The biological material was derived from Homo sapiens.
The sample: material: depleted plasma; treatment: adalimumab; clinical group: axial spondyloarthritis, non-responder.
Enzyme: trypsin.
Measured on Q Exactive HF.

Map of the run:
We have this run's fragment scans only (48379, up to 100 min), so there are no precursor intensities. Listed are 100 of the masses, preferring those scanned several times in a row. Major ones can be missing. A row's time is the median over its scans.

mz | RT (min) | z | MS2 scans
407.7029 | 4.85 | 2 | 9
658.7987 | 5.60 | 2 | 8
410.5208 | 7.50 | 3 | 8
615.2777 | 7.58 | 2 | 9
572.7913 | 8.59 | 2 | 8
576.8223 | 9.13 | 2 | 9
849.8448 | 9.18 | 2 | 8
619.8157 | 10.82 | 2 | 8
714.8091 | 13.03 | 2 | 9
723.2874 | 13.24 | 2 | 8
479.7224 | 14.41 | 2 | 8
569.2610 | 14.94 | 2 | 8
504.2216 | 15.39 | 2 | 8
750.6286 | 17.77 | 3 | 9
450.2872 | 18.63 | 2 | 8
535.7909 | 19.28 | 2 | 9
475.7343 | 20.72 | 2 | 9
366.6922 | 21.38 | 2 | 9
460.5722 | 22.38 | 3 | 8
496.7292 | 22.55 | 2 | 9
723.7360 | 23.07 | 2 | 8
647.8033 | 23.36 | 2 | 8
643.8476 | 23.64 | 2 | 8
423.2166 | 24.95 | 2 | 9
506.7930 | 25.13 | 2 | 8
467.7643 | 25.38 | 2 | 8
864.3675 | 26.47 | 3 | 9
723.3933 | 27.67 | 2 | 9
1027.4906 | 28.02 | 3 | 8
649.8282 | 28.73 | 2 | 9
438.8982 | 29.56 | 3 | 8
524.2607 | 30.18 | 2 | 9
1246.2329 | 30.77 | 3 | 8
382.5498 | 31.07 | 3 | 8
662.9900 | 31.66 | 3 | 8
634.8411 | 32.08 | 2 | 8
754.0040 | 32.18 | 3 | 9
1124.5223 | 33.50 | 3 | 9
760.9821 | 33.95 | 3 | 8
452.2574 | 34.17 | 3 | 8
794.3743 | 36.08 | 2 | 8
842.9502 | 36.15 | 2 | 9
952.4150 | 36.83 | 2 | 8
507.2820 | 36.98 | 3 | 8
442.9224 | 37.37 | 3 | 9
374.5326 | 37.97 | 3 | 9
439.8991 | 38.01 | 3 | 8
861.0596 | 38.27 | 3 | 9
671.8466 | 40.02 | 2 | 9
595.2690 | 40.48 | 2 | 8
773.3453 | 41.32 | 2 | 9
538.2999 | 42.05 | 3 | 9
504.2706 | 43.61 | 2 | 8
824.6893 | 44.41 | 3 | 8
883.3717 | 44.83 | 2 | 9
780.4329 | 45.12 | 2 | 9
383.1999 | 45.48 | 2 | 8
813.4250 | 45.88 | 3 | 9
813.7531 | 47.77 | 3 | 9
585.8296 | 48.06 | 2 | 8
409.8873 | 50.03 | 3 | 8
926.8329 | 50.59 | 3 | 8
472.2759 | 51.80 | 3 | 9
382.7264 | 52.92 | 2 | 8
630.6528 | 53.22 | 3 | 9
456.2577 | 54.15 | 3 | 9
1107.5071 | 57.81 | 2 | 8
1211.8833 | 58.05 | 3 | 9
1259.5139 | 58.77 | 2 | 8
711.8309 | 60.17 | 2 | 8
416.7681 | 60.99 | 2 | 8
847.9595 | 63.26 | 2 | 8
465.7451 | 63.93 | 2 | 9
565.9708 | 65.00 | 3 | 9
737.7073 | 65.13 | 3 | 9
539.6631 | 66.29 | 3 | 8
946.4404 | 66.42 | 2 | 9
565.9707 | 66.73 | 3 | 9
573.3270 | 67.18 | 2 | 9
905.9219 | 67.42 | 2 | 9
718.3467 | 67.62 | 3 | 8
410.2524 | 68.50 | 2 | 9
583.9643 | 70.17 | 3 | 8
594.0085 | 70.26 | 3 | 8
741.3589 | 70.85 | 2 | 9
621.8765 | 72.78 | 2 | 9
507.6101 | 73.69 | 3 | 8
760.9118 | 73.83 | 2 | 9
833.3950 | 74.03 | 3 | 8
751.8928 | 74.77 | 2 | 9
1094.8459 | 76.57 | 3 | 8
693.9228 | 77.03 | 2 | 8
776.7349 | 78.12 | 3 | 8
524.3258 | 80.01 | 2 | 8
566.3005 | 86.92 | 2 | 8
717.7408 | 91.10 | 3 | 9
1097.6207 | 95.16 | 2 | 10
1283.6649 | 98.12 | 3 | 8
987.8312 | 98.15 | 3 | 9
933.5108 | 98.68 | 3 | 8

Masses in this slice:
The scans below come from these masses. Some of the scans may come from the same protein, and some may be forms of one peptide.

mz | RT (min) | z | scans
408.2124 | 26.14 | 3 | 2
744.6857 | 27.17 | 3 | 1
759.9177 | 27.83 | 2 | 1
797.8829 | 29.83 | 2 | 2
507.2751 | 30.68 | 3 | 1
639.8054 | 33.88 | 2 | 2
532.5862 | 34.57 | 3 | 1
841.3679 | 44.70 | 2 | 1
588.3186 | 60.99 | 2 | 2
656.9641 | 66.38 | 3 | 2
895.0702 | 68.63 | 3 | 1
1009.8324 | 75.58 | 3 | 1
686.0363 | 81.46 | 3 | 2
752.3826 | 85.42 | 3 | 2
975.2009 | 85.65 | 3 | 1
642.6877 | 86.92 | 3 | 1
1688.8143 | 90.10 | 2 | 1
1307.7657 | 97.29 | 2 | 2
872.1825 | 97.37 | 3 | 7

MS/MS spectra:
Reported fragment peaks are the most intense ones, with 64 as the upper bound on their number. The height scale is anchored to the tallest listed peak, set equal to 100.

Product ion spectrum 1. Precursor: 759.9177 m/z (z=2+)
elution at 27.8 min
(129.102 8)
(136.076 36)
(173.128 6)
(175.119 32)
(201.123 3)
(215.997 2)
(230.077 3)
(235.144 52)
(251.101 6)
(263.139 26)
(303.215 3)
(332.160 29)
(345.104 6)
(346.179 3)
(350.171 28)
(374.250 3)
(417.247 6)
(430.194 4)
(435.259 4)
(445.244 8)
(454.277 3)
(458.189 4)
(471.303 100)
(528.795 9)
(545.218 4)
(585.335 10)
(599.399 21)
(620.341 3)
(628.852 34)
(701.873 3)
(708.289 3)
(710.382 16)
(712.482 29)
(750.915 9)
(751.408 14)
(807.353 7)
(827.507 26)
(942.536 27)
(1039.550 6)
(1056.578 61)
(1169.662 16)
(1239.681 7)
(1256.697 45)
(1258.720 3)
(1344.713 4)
Sequence: VYSLNDDLKPAKR
Match confidence: firm
Runners-up: nothing close
Source protein: Complement C5 (C5, P01031)
Fragment matches: 471.303 = y4; 1056.578 = y9; 235.144 = a2; 1256.697 = y11; 136.076 = imm Y; 628.852 = y11^2; 175.119 = y1; 712.482 = y6; 332.160 = b3-H2O; 350.171 = b3; 942.536 = y8; 827.507 = y7; 263.139 = b2; 599.399 = y5; 1169.662 = y10; 710.382 = y12^2; 751.408 = prec-NH3^2; 585.335 = y10^2; 750.915 = prec-H2O^2; 528.795 = y9^2; 445.244 = b4-H2O; 807.353 = b7; 173.128 = int(SL-CO); 1039.550 = y9-NH3; 345.104 = int(NDD); 251.101 = int(YS); 430.194 = int(SLND); 1344.713 = b12; 458.189 = int(LNDD); 303.215 = y2; 454.277 = y4-NH3; 620.341 = y11-NH3^2; 701.873 = y12-NH3^2; 230.077 = int(ND); 374.250 = y3; 201.123 = int(SL)

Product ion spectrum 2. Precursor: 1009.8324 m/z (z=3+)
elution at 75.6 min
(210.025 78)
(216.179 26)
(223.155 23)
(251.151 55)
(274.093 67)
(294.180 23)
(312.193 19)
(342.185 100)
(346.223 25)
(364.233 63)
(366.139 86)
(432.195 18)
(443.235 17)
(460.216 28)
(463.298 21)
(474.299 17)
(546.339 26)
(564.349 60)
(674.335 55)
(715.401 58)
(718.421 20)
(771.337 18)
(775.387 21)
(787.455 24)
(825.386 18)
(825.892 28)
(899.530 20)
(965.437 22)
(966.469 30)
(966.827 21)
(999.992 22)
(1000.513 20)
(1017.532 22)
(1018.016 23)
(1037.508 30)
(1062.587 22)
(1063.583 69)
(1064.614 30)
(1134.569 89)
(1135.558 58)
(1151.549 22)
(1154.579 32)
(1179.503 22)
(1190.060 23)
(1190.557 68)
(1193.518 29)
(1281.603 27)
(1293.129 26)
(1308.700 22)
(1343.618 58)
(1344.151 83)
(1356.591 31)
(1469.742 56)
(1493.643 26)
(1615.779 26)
Sequence: MPITYDNGFLFIHTDKPVYTPDQ(+0.98)SVK
Match confidence: fair
Runners-up: nothing close
Source protein: Complement C5 (C5, P01031), if the peptide is right
Fragment matches: 342.185 = b3; 1134.569 = y10; 674.335 = y6; 1037.508 = y9; 825.892 = b14^2; 1281.603 = b11-H2O; 1615.779 = y14; 1293.129 = y22^2; 294.180 = int(PIT-H2O); 775.387 = y7; 312.193 = int(PIT); 443.235 = b4

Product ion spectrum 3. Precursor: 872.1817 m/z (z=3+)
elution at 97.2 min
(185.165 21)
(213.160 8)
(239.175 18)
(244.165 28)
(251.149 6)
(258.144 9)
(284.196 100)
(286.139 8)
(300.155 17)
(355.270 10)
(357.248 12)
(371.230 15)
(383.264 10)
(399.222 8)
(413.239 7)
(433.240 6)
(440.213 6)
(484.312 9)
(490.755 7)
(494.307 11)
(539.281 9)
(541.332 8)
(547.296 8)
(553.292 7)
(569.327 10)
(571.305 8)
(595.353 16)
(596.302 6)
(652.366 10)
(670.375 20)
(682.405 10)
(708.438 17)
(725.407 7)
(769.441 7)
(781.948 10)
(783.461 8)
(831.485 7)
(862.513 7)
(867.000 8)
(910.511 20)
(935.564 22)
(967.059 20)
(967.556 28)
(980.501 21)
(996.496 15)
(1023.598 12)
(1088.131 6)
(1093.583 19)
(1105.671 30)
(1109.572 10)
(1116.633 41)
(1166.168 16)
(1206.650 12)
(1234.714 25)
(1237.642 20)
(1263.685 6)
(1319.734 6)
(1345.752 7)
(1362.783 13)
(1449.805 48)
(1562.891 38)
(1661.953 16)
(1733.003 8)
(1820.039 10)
Sequence: GLLVGEILSAVLSQEGINILTHLPK
Match confidence: firm
Runners-up: nothing close
Source protein: Complement C5 (C5, P01031)
Fragment matches: 284.196 = b3; 1449.805 = y13; 1116.633 = y21^2; 1562.891 = y14; 1105.671 = y10; 967.556 = y18^2+i; 244.165 = y2; 1234.714 = y11; 935.564 = y8; 185.165 = int(LV-CO); 967.059 = y18^2; 910.511 = y17^2; 708.438 = y6; 300.155 = int(GEI); 1661.953 = y15; 595.353 = y5; 1166.168 = y22^2; 371.230 = int(LSAV); 1362.783 = y12; 357.248 = y3; 1023.598 = y19^2; 494.307 = y4; 569.327 = b6; 383.264 = b4; 1820.039 = y17; 355.270 = a4; 682.405 = b7; 781.948 = y14^2; 258.144 = int(SAV); 867.000 = y16^2; 286.139 = int(VGE); 541.332 = a6; 399.222 = int(LVGE); 213.160 = int(LV); 1733.003 = y16; 831.485 = y15^2; 725.407 = y13^2; 1345.752 = y12-NH3; 413.239 = int(GEIL); 1088.131 = y20^2
Probable second peptide in the scan: LHLETDSLALVALGALDTALYAAGSK, 3+, precursor 871.81. Ions: 251.149 = b2; 433.240 = y5; 596.302 = y6; 980.501 = b9; 996.496 = y10; 1093.583 = b10; 1237.642 = y13; 1263.685 = b12

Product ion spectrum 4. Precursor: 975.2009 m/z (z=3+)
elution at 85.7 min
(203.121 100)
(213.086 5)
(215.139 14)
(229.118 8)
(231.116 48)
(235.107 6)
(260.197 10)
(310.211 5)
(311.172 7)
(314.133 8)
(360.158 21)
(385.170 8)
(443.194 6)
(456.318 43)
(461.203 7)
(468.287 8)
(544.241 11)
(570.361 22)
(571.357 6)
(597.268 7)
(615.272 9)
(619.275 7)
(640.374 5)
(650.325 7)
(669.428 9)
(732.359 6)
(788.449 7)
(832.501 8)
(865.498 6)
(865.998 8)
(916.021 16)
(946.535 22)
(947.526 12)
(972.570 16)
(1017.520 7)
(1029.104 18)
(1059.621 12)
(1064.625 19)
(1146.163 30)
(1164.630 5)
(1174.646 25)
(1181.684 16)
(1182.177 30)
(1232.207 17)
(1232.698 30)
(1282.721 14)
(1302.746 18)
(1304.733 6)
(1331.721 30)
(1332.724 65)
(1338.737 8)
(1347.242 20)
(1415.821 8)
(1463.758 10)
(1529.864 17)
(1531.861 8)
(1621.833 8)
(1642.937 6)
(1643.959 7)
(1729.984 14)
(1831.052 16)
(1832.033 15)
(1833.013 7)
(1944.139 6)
Sequence: MVETTAYALLTSLNLKDINYVNPVIK
Match confidence: firm
Runners-up: nothing close
Source protein: Complement C5 (C5, P01031)
Fragment matches: 203.121 = a2; 231.116 = b2; 456.318 = y4; 1182.177 = y21^2+i; 1146.163 = y20^2; 1232.698 = y22^2+i; 1174.646 = y10; 570.361 = y5; 946.535 = y8; 360.158 = b3; 1347.242 = y24^2; 1064.625 = y19^2; 1029.104 = y18^2; 1302.746 = y11; 1529.864 = y13; 1232.207 = y22^2; 916.021 = y16^2; 1831.052 = y16; 1181.684 = y21^2; 972.570 = y17^2; 1729.984 = y15; 1282.721 = y23^2; 215.139 = int(LT); 1059.621 = y9; 544.241 = b5-H2O; 260.197 = y2; 669.428 = y6; 615.272 = b6-H2O; 1621.833 = b15; 832.501 = y7; 229.118 = int(VE); 865.998 = y15^2+i; 1415.821 = y12; 1338.737 = y24-NH3^2; 461.203 = b4; 311.172 = int(VNP); 1944.139 = y17; 865.498 = y15^2; 1642.937 = y14; 235.107 = int(AY); 443.194 = b4-H2O; 310.211 = int(PVI)

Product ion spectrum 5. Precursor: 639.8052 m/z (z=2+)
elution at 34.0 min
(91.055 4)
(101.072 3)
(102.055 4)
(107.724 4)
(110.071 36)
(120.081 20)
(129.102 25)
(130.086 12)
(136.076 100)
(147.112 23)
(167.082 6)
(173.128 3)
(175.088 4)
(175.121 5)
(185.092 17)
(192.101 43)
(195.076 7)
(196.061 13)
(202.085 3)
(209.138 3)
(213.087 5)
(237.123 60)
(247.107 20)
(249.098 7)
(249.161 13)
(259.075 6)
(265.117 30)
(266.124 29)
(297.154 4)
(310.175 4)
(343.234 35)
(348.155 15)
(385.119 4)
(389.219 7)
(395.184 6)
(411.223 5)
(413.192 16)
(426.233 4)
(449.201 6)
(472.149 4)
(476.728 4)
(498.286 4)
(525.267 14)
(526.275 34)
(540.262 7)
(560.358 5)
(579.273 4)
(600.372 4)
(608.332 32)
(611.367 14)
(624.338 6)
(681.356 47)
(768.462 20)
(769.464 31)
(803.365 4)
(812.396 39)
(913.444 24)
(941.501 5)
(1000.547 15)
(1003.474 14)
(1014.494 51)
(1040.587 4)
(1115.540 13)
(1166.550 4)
Sequence: YTTTMGVNTYK
Match confidence: firm
Runners-up: nothing close
Source protein: Complement C1r subcomponent (C1R, P00736)
Fragment matches: 136.076 = imm Y; 237.123 = a2; 1014.494 = y9; 681.356 = y6; 812.396 = y7; 265.117 = b2; 129.102 = y1-H2O; 913.444 = y8; 147.112 = y1; 247.107 = b2-H2O; 348.155 = b3-H2O; 525.267 = y4; 1115.540 = y10; 130.086 = y1-NH3; 624.338 = y5; 449.201 = b4-H2O; 411.223 = y3; 310.175 = y2

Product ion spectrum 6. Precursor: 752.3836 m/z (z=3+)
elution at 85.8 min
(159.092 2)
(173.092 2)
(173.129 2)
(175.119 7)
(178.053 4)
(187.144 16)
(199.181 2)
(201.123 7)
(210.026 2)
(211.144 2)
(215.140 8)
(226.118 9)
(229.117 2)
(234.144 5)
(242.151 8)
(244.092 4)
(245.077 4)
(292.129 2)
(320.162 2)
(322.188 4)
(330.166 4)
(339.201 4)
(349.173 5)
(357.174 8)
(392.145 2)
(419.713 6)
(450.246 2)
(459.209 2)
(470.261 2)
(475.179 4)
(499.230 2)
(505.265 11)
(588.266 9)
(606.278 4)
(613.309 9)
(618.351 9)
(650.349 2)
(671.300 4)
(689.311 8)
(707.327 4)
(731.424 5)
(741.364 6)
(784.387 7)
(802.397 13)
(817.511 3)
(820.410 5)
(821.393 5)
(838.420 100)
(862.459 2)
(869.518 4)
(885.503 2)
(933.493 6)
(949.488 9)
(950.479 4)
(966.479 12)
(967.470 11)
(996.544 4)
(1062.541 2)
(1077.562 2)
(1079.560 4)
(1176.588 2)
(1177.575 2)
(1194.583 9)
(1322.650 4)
Sequence: TLDEFTIIQN(+0.98)LQPQYQFR
Match confidence: good
Runners-up: TLDEFTIIQ(+0.98)NLQPQYQFR (speculative)
Positional isomers that this scan does not fully resolve.
Source protein: Complement C1r subcomponent (C1R, P00736)
Fragment matches, taking the likeliest candidate: 838.420 = y6; 187.144 = a2; 802.397 = b7-H2O; 966.479 = y7; 588.266 = b5-H2O; 613.309 = y4; 1194.583 = y9; 226.118 = int(QP); 215.140 = b2; 689.311 = b6-H2O; 242.151 = int(IQ); 357.174 = int(IQN(+0.98)); 201.123 = int(LD-CO); 175.119 = y1; 741.364 = y5; 419.713 = y6^2; 933.493 = b8; 820.410 = b7; 821.393 = y6-NH3; 1079.560 = y8; 1322.650 = y10; 339.201 = int(LQP); 245.077 = int(DE); 707.327 = b6; 244.092 = int(QN(+0.98)); 606.278 = b5; 322.188 = y2; 330.166 = b3; 459.209 = b4; 392.145 = int(DEF); 1177.575 = y9-NH3; 450.246 = y3; 1176.588 = b10; 470.261 = int(IIQN(+0.98)); 1062.541 = y8-NH3; 292.129 = int(QY); 229.117 = int(LD)

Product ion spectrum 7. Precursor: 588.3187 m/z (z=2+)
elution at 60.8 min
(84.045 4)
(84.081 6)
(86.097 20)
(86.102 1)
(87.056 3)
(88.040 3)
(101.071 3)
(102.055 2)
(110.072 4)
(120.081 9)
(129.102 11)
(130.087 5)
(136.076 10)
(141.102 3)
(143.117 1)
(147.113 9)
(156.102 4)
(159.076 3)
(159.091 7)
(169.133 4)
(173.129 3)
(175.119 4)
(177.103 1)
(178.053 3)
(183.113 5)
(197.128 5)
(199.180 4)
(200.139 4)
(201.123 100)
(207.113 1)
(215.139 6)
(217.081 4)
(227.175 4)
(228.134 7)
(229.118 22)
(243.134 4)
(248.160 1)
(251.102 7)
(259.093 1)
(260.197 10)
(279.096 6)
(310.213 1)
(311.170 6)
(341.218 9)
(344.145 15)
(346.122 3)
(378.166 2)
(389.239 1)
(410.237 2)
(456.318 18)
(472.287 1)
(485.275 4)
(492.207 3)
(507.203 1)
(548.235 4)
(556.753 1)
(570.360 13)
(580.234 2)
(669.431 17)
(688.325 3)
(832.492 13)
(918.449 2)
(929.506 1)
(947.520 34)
Compared with scan 4, the neutral mass is about 1747.96 Da lighter. The peaks in common include scan 4's y2, y4, y5, y6 and y7.
Sequence: DIN(+0.98)YVNPVIK
Match confidence: firm
Runners-up: nothing close
Source protein: Complement C5 (C5, P01031)
Fragment matches: 201.123 = a2; 947.520 = y8; 229.118 = b2; 86.097 = imm L/I; 456.318 = y4; 669.431 = y6; 344.145 = b3; 570.360 = y5; 832.492 = y7; 129.102 = y1-H2O; 260.197 = y2; 136.076 = imm Y; 147.113 = y1; 251.102 = int(N(+0.98)Y-CO); 311.170 = int(VNP); 84.081 = imm K-NH3; 279.096 = int(N(+0.98)Y); 197.128 = int(PV); 130.087 = y1-NH3; 169.133 = int(PV-CO); 88.040 = a1; 492.207 = int(N(+0.98)YVN); 87.056 = imm N; 378.166 = int(N(+0.98)YV); 410.237 = int(VNPV); 507.203 = b4; 310.213 = int(PVI)

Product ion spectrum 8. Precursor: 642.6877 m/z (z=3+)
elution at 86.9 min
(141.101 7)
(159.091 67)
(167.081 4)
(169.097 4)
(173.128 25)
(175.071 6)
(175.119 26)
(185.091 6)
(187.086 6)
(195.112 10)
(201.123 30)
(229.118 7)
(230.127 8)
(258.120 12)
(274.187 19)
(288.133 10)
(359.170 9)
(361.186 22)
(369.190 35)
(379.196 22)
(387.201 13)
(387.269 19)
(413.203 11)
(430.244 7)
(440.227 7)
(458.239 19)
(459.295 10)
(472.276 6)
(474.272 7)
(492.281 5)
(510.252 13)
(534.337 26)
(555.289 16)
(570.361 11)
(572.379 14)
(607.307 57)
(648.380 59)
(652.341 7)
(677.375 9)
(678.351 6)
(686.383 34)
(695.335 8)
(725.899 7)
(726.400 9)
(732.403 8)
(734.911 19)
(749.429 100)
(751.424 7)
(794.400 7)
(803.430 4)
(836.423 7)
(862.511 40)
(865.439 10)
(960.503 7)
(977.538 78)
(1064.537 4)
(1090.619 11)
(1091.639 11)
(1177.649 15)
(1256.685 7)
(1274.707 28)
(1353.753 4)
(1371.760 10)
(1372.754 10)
Sequence: VTWAPPPSIDLTNFLVR
Match confidence: firm
Runners-up: nothing close
Source protein: Fibronectin (FN1, P02751)
Fragment matches: 749.429 = y6; 977.538 = y8; 159.091 = imm W; 648.380 = y5; 607.307 = int(PPPSID); 862.511 = y7; 369.190 = b3-H2O; 686.383 = y12^2; 201.123 = b2; 1274.707 = y11; 175.119 = y1; 534.337 = y4; 173.128 = a2; 379.196 = int(PPPS); 274.187 = y2; 734.911 = y13^2; 458.239 = b4; 387.269 = y3; 555.289 = b5; 1177.649 = y10; 387.201 = b3; 510.252 = int(PPSID); 258.120 = int(WA); 413.203 = int(PSID); 1090.619 = y9; 1372.754 = y12+i; 288.133 = int(TW); 195.112 = int(PP); 1371.760 = y12; 359.170 = int(TWA); 677.375 = y12-H2O^2; 726.400 = y13-NH3^2; 230.127 = int(WA-CO); 732.403 = y6-NH3; 725.899 = y13-H2O^2; 1256.685 = y11-H2O; 836.423 = b8; 652.341 = b6; 440.227 = b4-H2O; 229.118 = int(ID); 474.272 = int(NFLV); 430.244 = a4; 141.101 = int(AP-CO); 960.503 = y8-NH3; 185.091 = int(PS); 492.281 = int(PPPSI); 1353.753 = y12-H2O; 1064.537 = b10; 169.097 = int(AP); 167.081 = int(PS-H2O)

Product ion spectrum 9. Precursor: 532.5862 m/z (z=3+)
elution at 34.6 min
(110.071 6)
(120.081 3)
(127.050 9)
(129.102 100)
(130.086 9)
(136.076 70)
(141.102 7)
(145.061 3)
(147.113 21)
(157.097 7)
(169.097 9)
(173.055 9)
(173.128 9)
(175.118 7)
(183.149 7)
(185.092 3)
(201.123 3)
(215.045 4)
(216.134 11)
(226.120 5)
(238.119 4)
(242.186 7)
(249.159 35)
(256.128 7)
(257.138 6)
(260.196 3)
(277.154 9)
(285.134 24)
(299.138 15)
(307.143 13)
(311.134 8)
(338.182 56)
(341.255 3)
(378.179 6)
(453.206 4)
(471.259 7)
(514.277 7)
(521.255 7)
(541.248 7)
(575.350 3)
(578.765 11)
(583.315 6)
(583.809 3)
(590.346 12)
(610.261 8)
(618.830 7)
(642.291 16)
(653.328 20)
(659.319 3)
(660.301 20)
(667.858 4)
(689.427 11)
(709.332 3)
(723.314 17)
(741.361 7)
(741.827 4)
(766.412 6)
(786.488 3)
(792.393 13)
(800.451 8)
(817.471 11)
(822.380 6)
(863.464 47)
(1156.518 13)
Sequence: IYYN(+0.98)GDKVTYAC(+57.02)K
Match confidence: firm
Runners-up: nothing close
Source protein: Coagulation factor XIII B chain (F13B, P05160)
Fragment matches: 129.102 = y1-H2O; 136.076 = imm Y; 249.159 = a2; 147.113 = y1; 660.301 = y11^2; 642.291 = y5; 1156.518 = y10; 307.143 = y2; 578.765 = y10^2; 277.154 = b2; 130.086 = y1-NH3; 741.361 = y6; 521.255 = y9^2; 541.248 = y4; 378.179 = y3; 741.827 = y12^2

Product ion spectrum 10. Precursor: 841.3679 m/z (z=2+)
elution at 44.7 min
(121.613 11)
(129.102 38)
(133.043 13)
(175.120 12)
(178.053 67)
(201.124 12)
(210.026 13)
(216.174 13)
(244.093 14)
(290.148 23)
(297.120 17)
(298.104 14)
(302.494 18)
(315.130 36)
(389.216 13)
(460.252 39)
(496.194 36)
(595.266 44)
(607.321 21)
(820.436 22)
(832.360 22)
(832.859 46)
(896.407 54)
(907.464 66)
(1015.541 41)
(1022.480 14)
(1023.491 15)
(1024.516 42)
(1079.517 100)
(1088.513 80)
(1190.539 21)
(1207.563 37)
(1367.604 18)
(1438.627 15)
Sequence: QDAC(+57.02)QGDSGGVFAVRD
Match confidence: firm
Runners-up: nothing close
Source protein: Complement C1r subcomponent (C1R, P00736)
Fragment matches: 1079.517 = y11; 907.464 = y9; 832.859 = prec-NH3^2; 460.252 = y4; 1207.563 = y12; 315.130 = b3; 290.148 = y2; 832.360 = prec-H2O^2; 820.436 = y8; 1190.539 = y12-NH3; 607.321 = y5; 1367.604 = y13; 297.120 = b3-H2O; 1023.491 = y10+i; 1438.627 = y14; 298.104 = b3-NH3; 244.093 = b2; 1022.480 = y10; 133.043 = imm C(cam); 389.216 = y3

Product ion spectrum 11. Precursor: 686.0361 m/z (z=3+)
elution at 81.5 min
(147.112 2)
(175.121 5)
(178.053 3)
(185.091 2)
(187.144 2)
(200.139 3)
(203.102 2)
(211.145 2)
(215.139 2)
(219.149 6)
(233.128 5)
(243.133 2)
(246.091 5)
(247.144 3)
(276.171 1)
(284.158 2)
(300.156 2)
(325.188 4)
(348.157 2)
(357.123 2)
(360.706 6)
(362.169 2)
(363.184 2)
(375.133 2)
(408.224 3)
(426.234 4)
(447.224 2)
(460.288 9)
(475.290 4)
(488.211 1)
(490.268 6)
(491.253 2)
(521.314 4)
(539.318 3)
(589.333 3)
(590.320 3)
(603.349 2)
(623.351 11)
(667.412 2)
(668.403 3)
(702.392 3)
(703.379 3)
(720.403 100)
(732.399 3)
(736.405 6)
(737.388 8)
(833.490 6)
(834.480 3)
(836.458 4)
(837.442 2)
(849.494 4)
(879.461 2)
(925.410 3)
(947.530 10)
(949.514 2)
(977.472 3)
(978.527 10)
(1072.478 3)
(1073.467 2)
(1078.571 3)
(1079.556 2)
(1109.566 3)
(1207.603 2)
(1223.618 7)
Sequence: VFKDVFLEMNIPYSVVR
Match confidence: firm
Runners-up: nothing close
Source protein: Complement C5 (C5, P01031)
Fragment matches: 720.403 = y6; 623.351 = y5; 978.527 = b8; 947.530 = y8; 460.288 = y4; 1223.618 = b10; 833.490 = y7; 360.706 = y6^2; 736.405 = b6; 490.268 = b4; 219.149 = a2; 175.121 = y1; 246.091 = int(MN); 849.494 = b7; 325.188 = int(NIP); 1078.571 = y9; 1109.566 = b9; 703.379 = y6-NH3; 247.144 = b2; 589.333 = b5; 702.392 = y6-H2O; 375.133 = int(EMN); 243.133 = int(LE); 357.123 = int(EMN-H2O); 447.224 = int(PYSV); 215.139 = int(LE-CO); 1207.603 = y10; 211.145 = int(IP); 362.169 = int(DVF); 348.157 = int(PYS); 276.171 = int(FK)

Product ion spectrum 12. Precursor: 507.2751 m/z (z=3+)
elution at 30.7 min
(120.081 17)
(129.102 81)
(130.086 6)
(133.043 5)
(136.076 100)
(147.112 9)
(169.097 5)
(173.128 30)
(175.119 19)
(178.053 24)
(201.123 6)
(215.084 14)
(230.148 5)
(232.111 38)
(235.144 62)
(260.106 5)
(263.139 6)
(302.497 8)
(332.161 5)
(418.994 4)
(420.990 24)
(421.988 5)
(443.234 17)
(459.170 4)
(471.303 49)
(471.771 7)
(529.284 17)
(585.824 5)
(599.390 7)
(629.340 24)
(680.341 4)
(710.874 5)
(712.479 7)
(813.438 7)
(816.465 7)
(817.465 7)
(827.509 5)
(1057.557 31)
Compared with scan 1, this peptide measures about 0.98 Da heavier. Recurring here: scan 1's b2, y1, y4, y6 and y7. Moved by the same mass, divided by the ion's charge: that scan's y9 to 1057.557, y9^2 to 529.284, y10^2 to 585.824, y11^2 to 629.340, y12^2 to 710.874.
Sequence: VYSLN(+0.98)DDLKPAKR
Match confidence: firm
Runners-up: nothing close
Source protein: Complement C5 (C5, P01031)
Fragment matches: 136.076 = imm Y; 235.144 = a2; 471.303 = y4; 1057.557 = y9; 173.128 = int(SL-CO); 629.340 = y11^2; 175.119 = y1; 529.284 = y9^2; 471.771 = y8^2; 712.479 = y6; 201.123 = int(SL); 263.139 = b2; 710.874 = y12^2; 332.161 = b3-H2O; 827.509 = y7; 585.824 = y10^2; 169.097 = int(PA); 459.170 = int(LN(+0.98)DD)

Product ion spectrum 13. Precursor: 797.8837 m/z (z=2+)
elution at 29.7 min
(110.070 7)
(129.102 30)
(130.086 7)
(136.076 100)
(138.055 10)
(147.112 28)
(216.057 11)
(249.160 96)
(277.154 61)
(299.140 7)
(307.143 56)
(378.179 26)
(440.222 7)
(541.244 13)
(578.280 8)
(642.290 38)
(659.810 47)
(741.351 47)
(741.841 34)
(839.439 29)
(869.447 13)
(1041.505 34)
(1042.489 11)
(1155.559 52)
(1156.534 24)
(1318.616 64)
Compared with scan 9, this peptide measures about 0.98 Da lighter. Recurring here: that scan's b2, y1, y2, y3, y4, y5 and y6. Moved by the same mass, divided by the ion's charge: scan 9's y10 to 1155.559, y10^2 to 578.280, y11^2 to 659.810.
Sequence: IYYNGDKVTYAC(+57.02)K
Match confidence: firm
Runners-up: nothing close
Source protein: Coagulation factor XIII B chain (F13B, P05160)
Fragment matches: 136.076 = imm Y; 249.160 = a2; 1318.616 = y11; 277.154 = b2; 307.143 = y2; 1155.559 = y10; 741.351 = y6; 659.810 = y11^2; 642.290 = y5; 1041.505 = y9; 129.102 = y1-H2O; 147.112 = y1; 378.179 = y3; 541.244 = y4; 869.447 = y7; 578.280 = y10^2; 130.086 = y1-NH3; 440.222 = b3

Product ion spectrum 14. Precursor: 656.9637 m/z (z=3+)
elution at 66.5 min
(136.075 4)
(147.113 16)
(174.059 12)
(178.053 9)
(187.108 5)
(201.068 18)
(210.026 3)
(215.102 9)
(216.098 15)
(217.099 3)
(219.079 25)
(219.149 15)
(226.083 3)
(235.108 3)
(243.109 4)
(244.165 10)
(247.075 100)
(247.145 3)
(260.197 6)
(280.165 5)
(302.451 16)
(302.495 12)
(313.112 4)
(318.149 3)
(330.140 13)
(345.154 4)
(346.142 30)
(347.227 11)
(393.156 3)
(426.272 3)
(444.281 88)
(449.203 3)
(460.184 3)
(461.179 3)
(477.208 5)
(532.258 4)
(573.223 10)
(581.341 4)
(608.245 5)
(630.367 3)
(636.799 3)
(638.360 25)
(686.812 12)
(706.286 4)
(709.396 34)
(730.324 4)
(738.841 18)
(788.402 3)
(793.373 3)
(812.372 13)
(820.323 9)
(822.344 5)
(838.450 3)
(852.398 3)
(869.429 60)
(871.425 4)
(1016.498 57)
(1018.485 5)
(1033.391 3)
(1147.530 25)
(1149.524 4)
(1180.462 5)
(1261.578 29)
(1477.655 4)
Sequence: MDVFSQNMFC(+57.02)AGHPSLK
Match confidence: firm
Runners-up: nothing close
Source protein: Complement C1r subcomponent (C1R, P00736)
Fragment matches: 247.075 = b2; 444.281 = y4; 869.429 = y8; 1016.498 = y9; 709.396 = y7; 346.142 = b3; 1261.578 = y11; 1147.530 = y10; 219.079 = a2; 638.360 = y6; 738.841 = y13^2; 147.113 = y1; 216.098 = int(SQ); 219.149 = int(VF-CO); 330.140 = int(SQN); 812.372 = y14^2; 686.812 = y12-NH3^2; 347.227 = y3; 215.102 = int(DV); 260.197 = y2; 822.344 = b7; 187.108 = int(DV-CO); 477.208 = int(FSQN); 243.109 = int(QN); 581.341 = y5; 730.324 = y13-NH3^2; 852.398 = y8-NH3; 393.156 = int(NMF); 247.145 = int(VF); 426.272 = y4-H2O; 461.179 = int(SQNM); 449.203 = int(DVFS); 318.149 = a3; 235.108 = int(FS); 217.099 = int(FS-H2O)

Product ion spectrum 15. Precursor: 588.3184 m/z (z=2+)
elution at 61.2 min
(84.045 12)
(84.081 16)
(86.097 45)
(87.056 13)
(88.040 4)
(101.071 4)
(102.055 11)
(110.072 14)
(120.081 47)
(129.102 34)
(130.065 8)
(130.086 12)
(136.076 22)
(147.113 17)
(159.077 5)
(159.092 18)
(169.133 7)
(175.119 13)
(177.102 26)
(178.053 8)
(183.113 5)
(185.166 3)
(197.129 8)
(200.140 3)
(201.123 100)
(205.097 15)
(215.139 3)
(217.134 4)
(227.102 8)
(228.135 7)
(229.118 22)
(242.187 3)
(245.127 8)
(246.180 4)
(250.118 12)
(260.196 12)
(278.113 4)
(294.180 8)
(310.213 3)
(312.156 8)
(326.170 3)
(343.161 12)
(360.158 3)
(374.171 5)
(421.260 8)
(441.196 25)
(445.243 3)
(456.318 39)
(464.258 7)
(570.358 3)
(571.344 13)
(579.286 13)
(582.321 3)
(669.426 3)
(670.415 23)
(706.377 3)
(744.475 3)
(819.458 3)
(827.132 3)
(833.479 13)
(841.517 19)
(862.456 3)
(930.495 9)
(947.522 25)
Same precursor as scan 7 and at about the same time. A modification may sit on another residue here, which would move the fragments between the two sites. Recurring here: scan 7's b2, y1, y2, y4 and y8.
Sequence: DINYVN(+0.98)PVIK
Match confidence: firm
Runners-up: nothing close
Source protein: Complement C5 (C5, P01031)
Fragment matches: 201.123 = a2; 86.097 = imm L/I; 456.318 = y4; 129.102 = y1-H2O; 947.522 = y8; 670.415 = y6; 136.076 = imm Y; 229.118 = b2; 147.113 = y1; 84.081 = imm K-NH3; 833.479 = y7; 571.344 = y5; 87.056 = imm N; 343.161 = b3; 260.196 = y2; 250.118 = int(NY-CO); 130.086 = y1-NH3; 930.495 = y8-NH3; 312.156 = int(VN(+0.98)P); 197.129 = int(PV); 228.135 = int(IN); 169.133 = int(PV-CO); 88.040 = a1; 278.113 = int(NY); 310.213 = int(PVI); 200.140 = int(IN-CO); 242.187 = y2-H2O

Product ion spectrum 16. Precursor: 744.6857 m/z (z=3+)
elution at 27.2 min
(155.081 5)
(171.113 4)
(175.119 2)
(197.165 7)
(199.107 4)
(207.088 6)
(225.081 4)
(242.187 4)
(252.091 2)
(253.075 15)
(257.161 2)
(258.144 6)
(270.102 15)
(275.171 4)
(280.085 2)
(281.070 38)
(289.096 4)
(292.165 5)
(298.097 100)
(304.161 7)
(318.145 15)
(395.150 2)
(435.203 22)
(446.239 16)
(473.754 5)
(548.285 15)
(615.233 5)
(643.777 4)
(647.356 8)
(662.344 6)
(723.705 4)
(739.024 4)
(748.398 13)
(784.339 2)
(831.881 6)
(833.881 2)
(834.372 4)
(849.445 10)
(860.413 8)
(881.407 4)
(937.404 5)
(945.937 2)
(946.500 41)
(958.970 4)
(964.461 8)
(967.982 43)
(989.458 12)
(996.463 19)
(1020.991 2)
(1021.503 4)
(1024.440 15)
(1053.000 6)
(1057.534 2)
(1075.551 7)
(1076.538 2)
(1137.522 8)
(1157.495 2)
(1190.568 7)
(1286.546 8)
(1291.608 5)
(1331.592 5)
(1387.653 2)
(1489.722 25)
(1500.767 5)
Sequence: C(+57.02)HPGYKPTTDEPTTVIC(+57.02)QK
Match confidence: firm
Runners-up: nothing close
Source protein: C4b-binding protein alpha chain (C4BPA, P04003)
Fragment matches: 298.097 = b2; 967.982 = y17^2; 946.500 = y8; 1489.722 = y13; 435.203 = y3; 446.239 = int(PGYK); 548.285 = y4; 318.145 = int(PGY); 270.102 = a2; 748.398 = y6; 849.445 = y7; 1286.546 = b11; 647.356 = y5; 1075.551 = y9; 1190.568 = y10; 258.144 = y2-NH3; 615.233 = b5; 473.754 = y8^2; 292.165 = int(YK); 155.081 = int(PG); 1291.608 = y11; 958.970 = y17-H2O^2; 834.372 = b15-NH3^2; 289.096 = int(C(+57.02)Q); 643.777 = b11^2; 199.107 = int(PT); 275.171 = y2; 171.113 = int(PT-CO); 784.339 = b14-H2O^2; 1157.495 = b10; 257.161 = y2-H2O; 833.881 = b15-H2O^2; 280.085 = b2-H2O; 1057.534 = y9-H2O; 395.150 = b3

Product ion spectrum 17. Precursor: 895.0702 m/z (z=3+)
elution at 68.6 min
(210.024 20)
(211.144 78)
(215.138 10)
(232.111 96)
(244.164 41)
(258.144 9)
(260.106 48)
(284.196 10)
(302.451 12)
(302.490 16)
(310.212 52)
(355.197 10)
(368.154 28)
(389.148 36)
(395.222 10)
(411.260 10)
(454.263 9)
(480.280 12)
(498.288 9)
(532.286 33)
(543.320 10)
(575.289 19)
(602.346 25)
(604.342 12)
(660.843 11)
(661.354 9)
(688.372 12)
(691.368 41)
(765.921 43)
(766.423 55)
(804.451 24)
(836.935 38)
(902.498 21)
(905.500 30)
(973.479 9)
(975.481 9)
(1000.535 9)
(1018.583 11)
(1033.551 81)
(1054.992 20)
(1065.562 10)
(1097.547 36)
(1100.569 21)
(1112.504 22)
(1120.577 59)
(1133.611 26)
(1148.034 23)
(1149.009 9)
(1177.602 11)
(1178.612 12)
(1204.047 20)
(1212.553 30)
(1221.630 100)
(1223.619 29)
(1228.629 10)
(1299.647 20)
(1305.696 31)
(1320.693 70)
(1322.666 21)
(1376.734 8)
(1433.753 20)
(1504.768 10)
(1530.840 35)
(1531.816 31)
Sequence: C(+57.02)VEADC(+57.02)GQMQEELDLTISAETRK
Match confidence: firm
Runners-up: nothing close
Source protein: Complement C5 (C5, P01031)
Fragment matches: 232.111 = a2; 260.106 = b2; 691.368 = y6; 389.148 = b3; 1212.553 = y21^2; 905.500 = y8; 1133.611 = y10; 804.451 = y7; 1148.034 = y20^2; 1112.504 = y19^2; 1054.992 = y18^2; 1204.047 = y21-NH3^2; 604.342 = y5; 688.372 = y12^2; 1018.583 = y9; 1504.768 = y13

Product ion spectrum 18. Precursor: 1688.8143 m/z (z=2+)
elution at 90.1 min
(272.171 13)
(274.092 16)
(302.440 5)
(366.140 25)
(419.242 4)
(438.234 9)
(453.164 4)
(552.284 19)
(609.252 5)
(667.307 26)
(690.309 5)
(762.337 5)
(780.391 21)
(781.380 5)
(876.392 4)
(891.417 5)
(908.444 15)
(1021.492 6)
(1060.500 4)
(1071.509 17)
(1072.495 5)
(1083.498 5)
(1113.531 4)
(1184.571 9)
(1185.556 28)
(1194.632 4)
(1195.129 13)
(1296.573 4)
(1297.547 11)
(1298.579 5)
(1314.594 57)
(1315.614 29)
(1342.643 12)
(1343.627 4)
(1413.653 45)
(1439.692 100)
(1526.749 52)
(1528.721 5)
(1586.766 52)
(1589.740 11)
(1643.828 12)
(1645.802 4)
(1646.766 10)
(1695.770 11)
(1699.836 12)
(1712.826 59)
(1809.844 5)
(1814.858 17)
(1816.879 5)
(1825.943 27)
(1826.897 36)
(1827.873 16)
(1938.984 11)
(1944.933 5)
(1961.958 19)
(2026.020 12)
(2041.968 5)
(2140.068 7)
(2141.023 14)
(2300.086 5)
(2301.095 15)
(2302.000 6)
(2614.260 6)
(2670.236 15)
Sequence: YVEQNQNSIC(+57.02)NSLLWLVENYQLDNGSFK as its M+1 isotope
Match confidence: firm
Runners-up: nothing close
Source protein: Complement C5 (C5, P01031)
Fragment matches: 1712.826 = y14; 1314.594 = y11; 1526.749 = y13; 1413.653 = y12; 1185.556 = y10; 1825.943 = y15; 667.307 = y6; 780.391 = y7; 552.284 = y5; 1071.509 = y9; 2301.095 = y19+i; 908.444 = y8; 2026.020 = y17; 1695.770 = y14-NH3; 1938.984 = y16; 1297.547 = y11-NH3; 1646.766 = b14-NH3; 438.234 = y4; 2140.068 = y18; 2614.260 = y22; 2300.086 = y19; 891.417 = y8-NH3; 762.337 = b6; 1944.933 = b16-H2O; 1296.573 = y11-H2O; 876.392 = b7

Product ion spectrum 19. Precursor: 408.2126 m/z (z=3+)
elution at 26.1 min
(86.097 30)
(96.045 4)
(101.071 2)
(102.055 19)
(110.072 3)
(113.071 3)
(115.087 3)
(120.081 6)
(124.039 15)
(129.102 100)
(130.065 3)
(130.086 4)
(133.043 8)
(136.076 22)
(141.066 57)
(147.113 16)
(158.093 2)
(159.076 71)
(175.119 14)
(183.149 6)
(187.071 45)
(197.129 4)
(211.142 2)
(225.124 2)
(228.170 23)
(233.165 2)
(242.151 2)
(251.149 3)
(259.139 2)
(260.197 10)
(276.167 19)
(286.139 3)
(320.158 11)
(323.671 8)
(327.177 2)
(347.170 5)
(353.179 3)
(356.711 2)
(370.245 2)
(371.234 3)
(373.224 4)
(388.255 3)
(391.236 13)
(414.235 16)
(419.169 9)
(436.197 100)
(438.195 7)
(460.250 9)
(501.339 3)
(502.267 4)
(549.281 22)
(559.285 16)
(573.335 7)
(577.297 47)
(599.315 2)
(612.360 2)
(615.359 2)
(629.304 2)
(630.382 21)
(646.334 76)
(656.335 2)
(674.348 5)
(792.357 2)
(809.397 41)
Sequence: GEVKYPLC(+57.02)TR
Match confidence: firm
Runners-up: nothing close
Source protein: Coagulation factor XIII B chain (F13B, P05160)
Fragment matches: 436.197 = y3; 646.334 = y5; 159.076 = a2; 577.297 = b5; 187.071 = b2; 809.397 = y6; 86.097 = imm L/I; 228.170 = int(VK); 549.281 = y4; 136.076 = imm Y; 102.055 = imm E; 276.167 = y2; 414.235 = b4; 559.285 = b5-H2O; 175.119 = y1; 391.236 = int(VKY); 419.169 = y3-NH3; 323.671 = y5^2; 133.043 = imm C(cam); 674.348 = b6; 286.139 = b3; 259.139 = y2-NH3; 158.093 = y1-NH3; 629.304 = y5-NH3; 656.335 = b6-H2O

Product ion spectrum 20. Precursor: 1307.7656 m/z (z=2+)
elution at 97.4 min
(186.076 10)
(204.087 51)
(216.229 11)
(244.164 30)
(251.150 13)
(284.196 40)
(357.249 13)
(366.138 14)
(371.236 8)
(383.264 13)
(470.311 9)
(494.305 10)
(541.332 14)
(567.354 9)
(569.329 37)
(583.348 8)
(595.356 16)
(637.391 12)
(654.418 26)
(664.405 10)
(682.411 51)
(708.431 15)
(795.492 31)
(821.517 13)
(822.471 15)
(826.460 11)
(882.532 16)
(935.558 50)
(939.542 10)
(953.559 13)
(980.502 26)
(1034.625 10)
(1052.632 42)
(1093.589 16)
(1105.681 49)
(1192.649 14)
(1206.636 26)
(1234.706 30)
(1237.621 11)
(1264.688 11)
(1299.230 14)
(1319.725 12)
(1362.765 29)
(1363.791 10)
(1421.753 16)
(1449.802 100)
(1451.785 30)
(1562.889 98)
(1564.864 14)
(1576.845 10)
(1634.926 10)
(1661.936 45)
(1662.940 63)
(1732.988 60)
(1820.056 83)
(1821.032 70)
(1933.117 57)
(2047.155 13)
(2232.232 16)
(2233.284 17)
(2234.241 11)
The same neutral mass as scan 3, in a different charge state and at about the same time. Recurring here: scan 3's y10, y11, y12, y13, y14, y15, y16 and y17.
Sequence: GLLVGEILSAVLSQEGINILTHLPK
Match confidence: firm
Runners-up: nothing close
Source protein: Complement C5 (C5, P01031)
Fragment matches: 1449.802 = y13; 1562.889 = y14; 1820.056 = y17; 1662.940 = b17-NH3; 1732.988 = y16; 1933.117 = y18; 682.411 = b7; 935.558 = y8; 1105.681 = y10; 1661.936 = y15; 1052.632 = b11; 284.196 = b3; 569.329 = b6; 795.492 = b8; 1234.706 = y11; 244.164 = y2; 1362.765 = y12; 654.418 = a7; 882.532 = b9; 2232.232 = y21; 595.356 = y5; 708.431 = y6; 822.471 = y15-H2O^2; 1299.230 = prec-NH3^2; 541.332 = a6; 357.249 = y3; 383.264 = b4; 953.559 = b10; 821.517 = y7; 251.150 = int(HL); 1034.625 = b11-H2O; 1363.791 = b14-NH3; 494.305 = y4; 664.405 = b7-H2O

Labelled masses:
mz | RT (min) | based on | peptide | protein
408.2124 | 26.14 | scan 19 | GEVKYPLC(+57.02)TR | F13B
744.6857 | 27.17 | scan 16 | C(+57.02)HPGYKPTTDEPTTVIC(+57.02)QK | C4BPA
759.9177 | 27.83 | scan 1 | VYSLNDDLKPAKR | C5
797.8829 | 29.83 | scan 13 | IYYNGDKVTYAC(+57.02)K | F13B
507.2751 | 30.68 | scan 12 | VYSLN(+0.98)DDLKPAKR | C5
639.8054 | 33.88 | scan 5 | YTTTMGVNTYK | C1R
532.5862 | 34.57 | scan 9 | IYYN(+0.98)GDKVTYAC(+57.02)K | F13B
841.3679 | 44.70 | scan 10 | QDAC(+57.02)QGDSGGVFAVRD | C1R
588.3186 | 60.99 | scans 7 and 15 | DIN(+0.98)YVNPVIK | C5
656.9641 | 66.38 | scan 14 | MDVFSQNMFC(+57.02)AGHPSLK | C1R
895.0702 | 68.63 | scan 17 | C(+57.02)VEADC(+57.02)GQMQEELDLTISAETRK | C5
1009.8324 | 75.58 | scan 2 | MPITYDNGFLFIHTDKPVYTPDQ(+0.98)SVK (uncertain) | C5, if the peptide is right
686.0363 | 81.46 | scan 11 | VFKDVFLEMNIPYSVVR | C5
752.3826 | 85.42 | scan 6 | TLDEFTIIQN(+0.98)LQPQYQFR (site uncertain) | C1R
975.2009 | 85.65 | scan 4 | MVETTAYALLTSLNLKDINYVNPVIK | C5
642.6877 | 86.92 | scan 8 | VTWAPPPSIDLTNFLVR | FN1
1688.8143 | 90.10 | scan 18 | YVEQNQNSIC(+57.02)NSLLWLVENYQLDNGSFK as its M+1 isotope | C5
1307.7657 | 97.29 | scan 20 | GLLVGEILSAVLSQEGINILTHLPK | C5
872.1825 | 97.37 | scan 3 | GLLVGEILSAVLSQEGINILTHLPK | C5

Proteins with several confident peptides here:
- Scans 1, 3, 4, 7, 11, 12, 15, 17, 18 and 20: 7 peptides of Complement C5 (C5, P01031). These scans cover residues 145-157, 819-835, 981-1005, 1092-1119, 1247-1272 and 1527-1549 of its 1676 residues. Scan 2 may belong here too.
- Scans 5, 6, 10 and 14: 4 peptides of Complement C1r subcomponent (C1R, P00736). These scans cover residues 314-331, 389-399 and 630-662 of its 705 residues.
- Scans 9, 13 and 19: 2 peptides of Coagulation factor XIII B chain (F13B, P05160). These scans cover residues 353-365 and 508-517 of its 661 residues.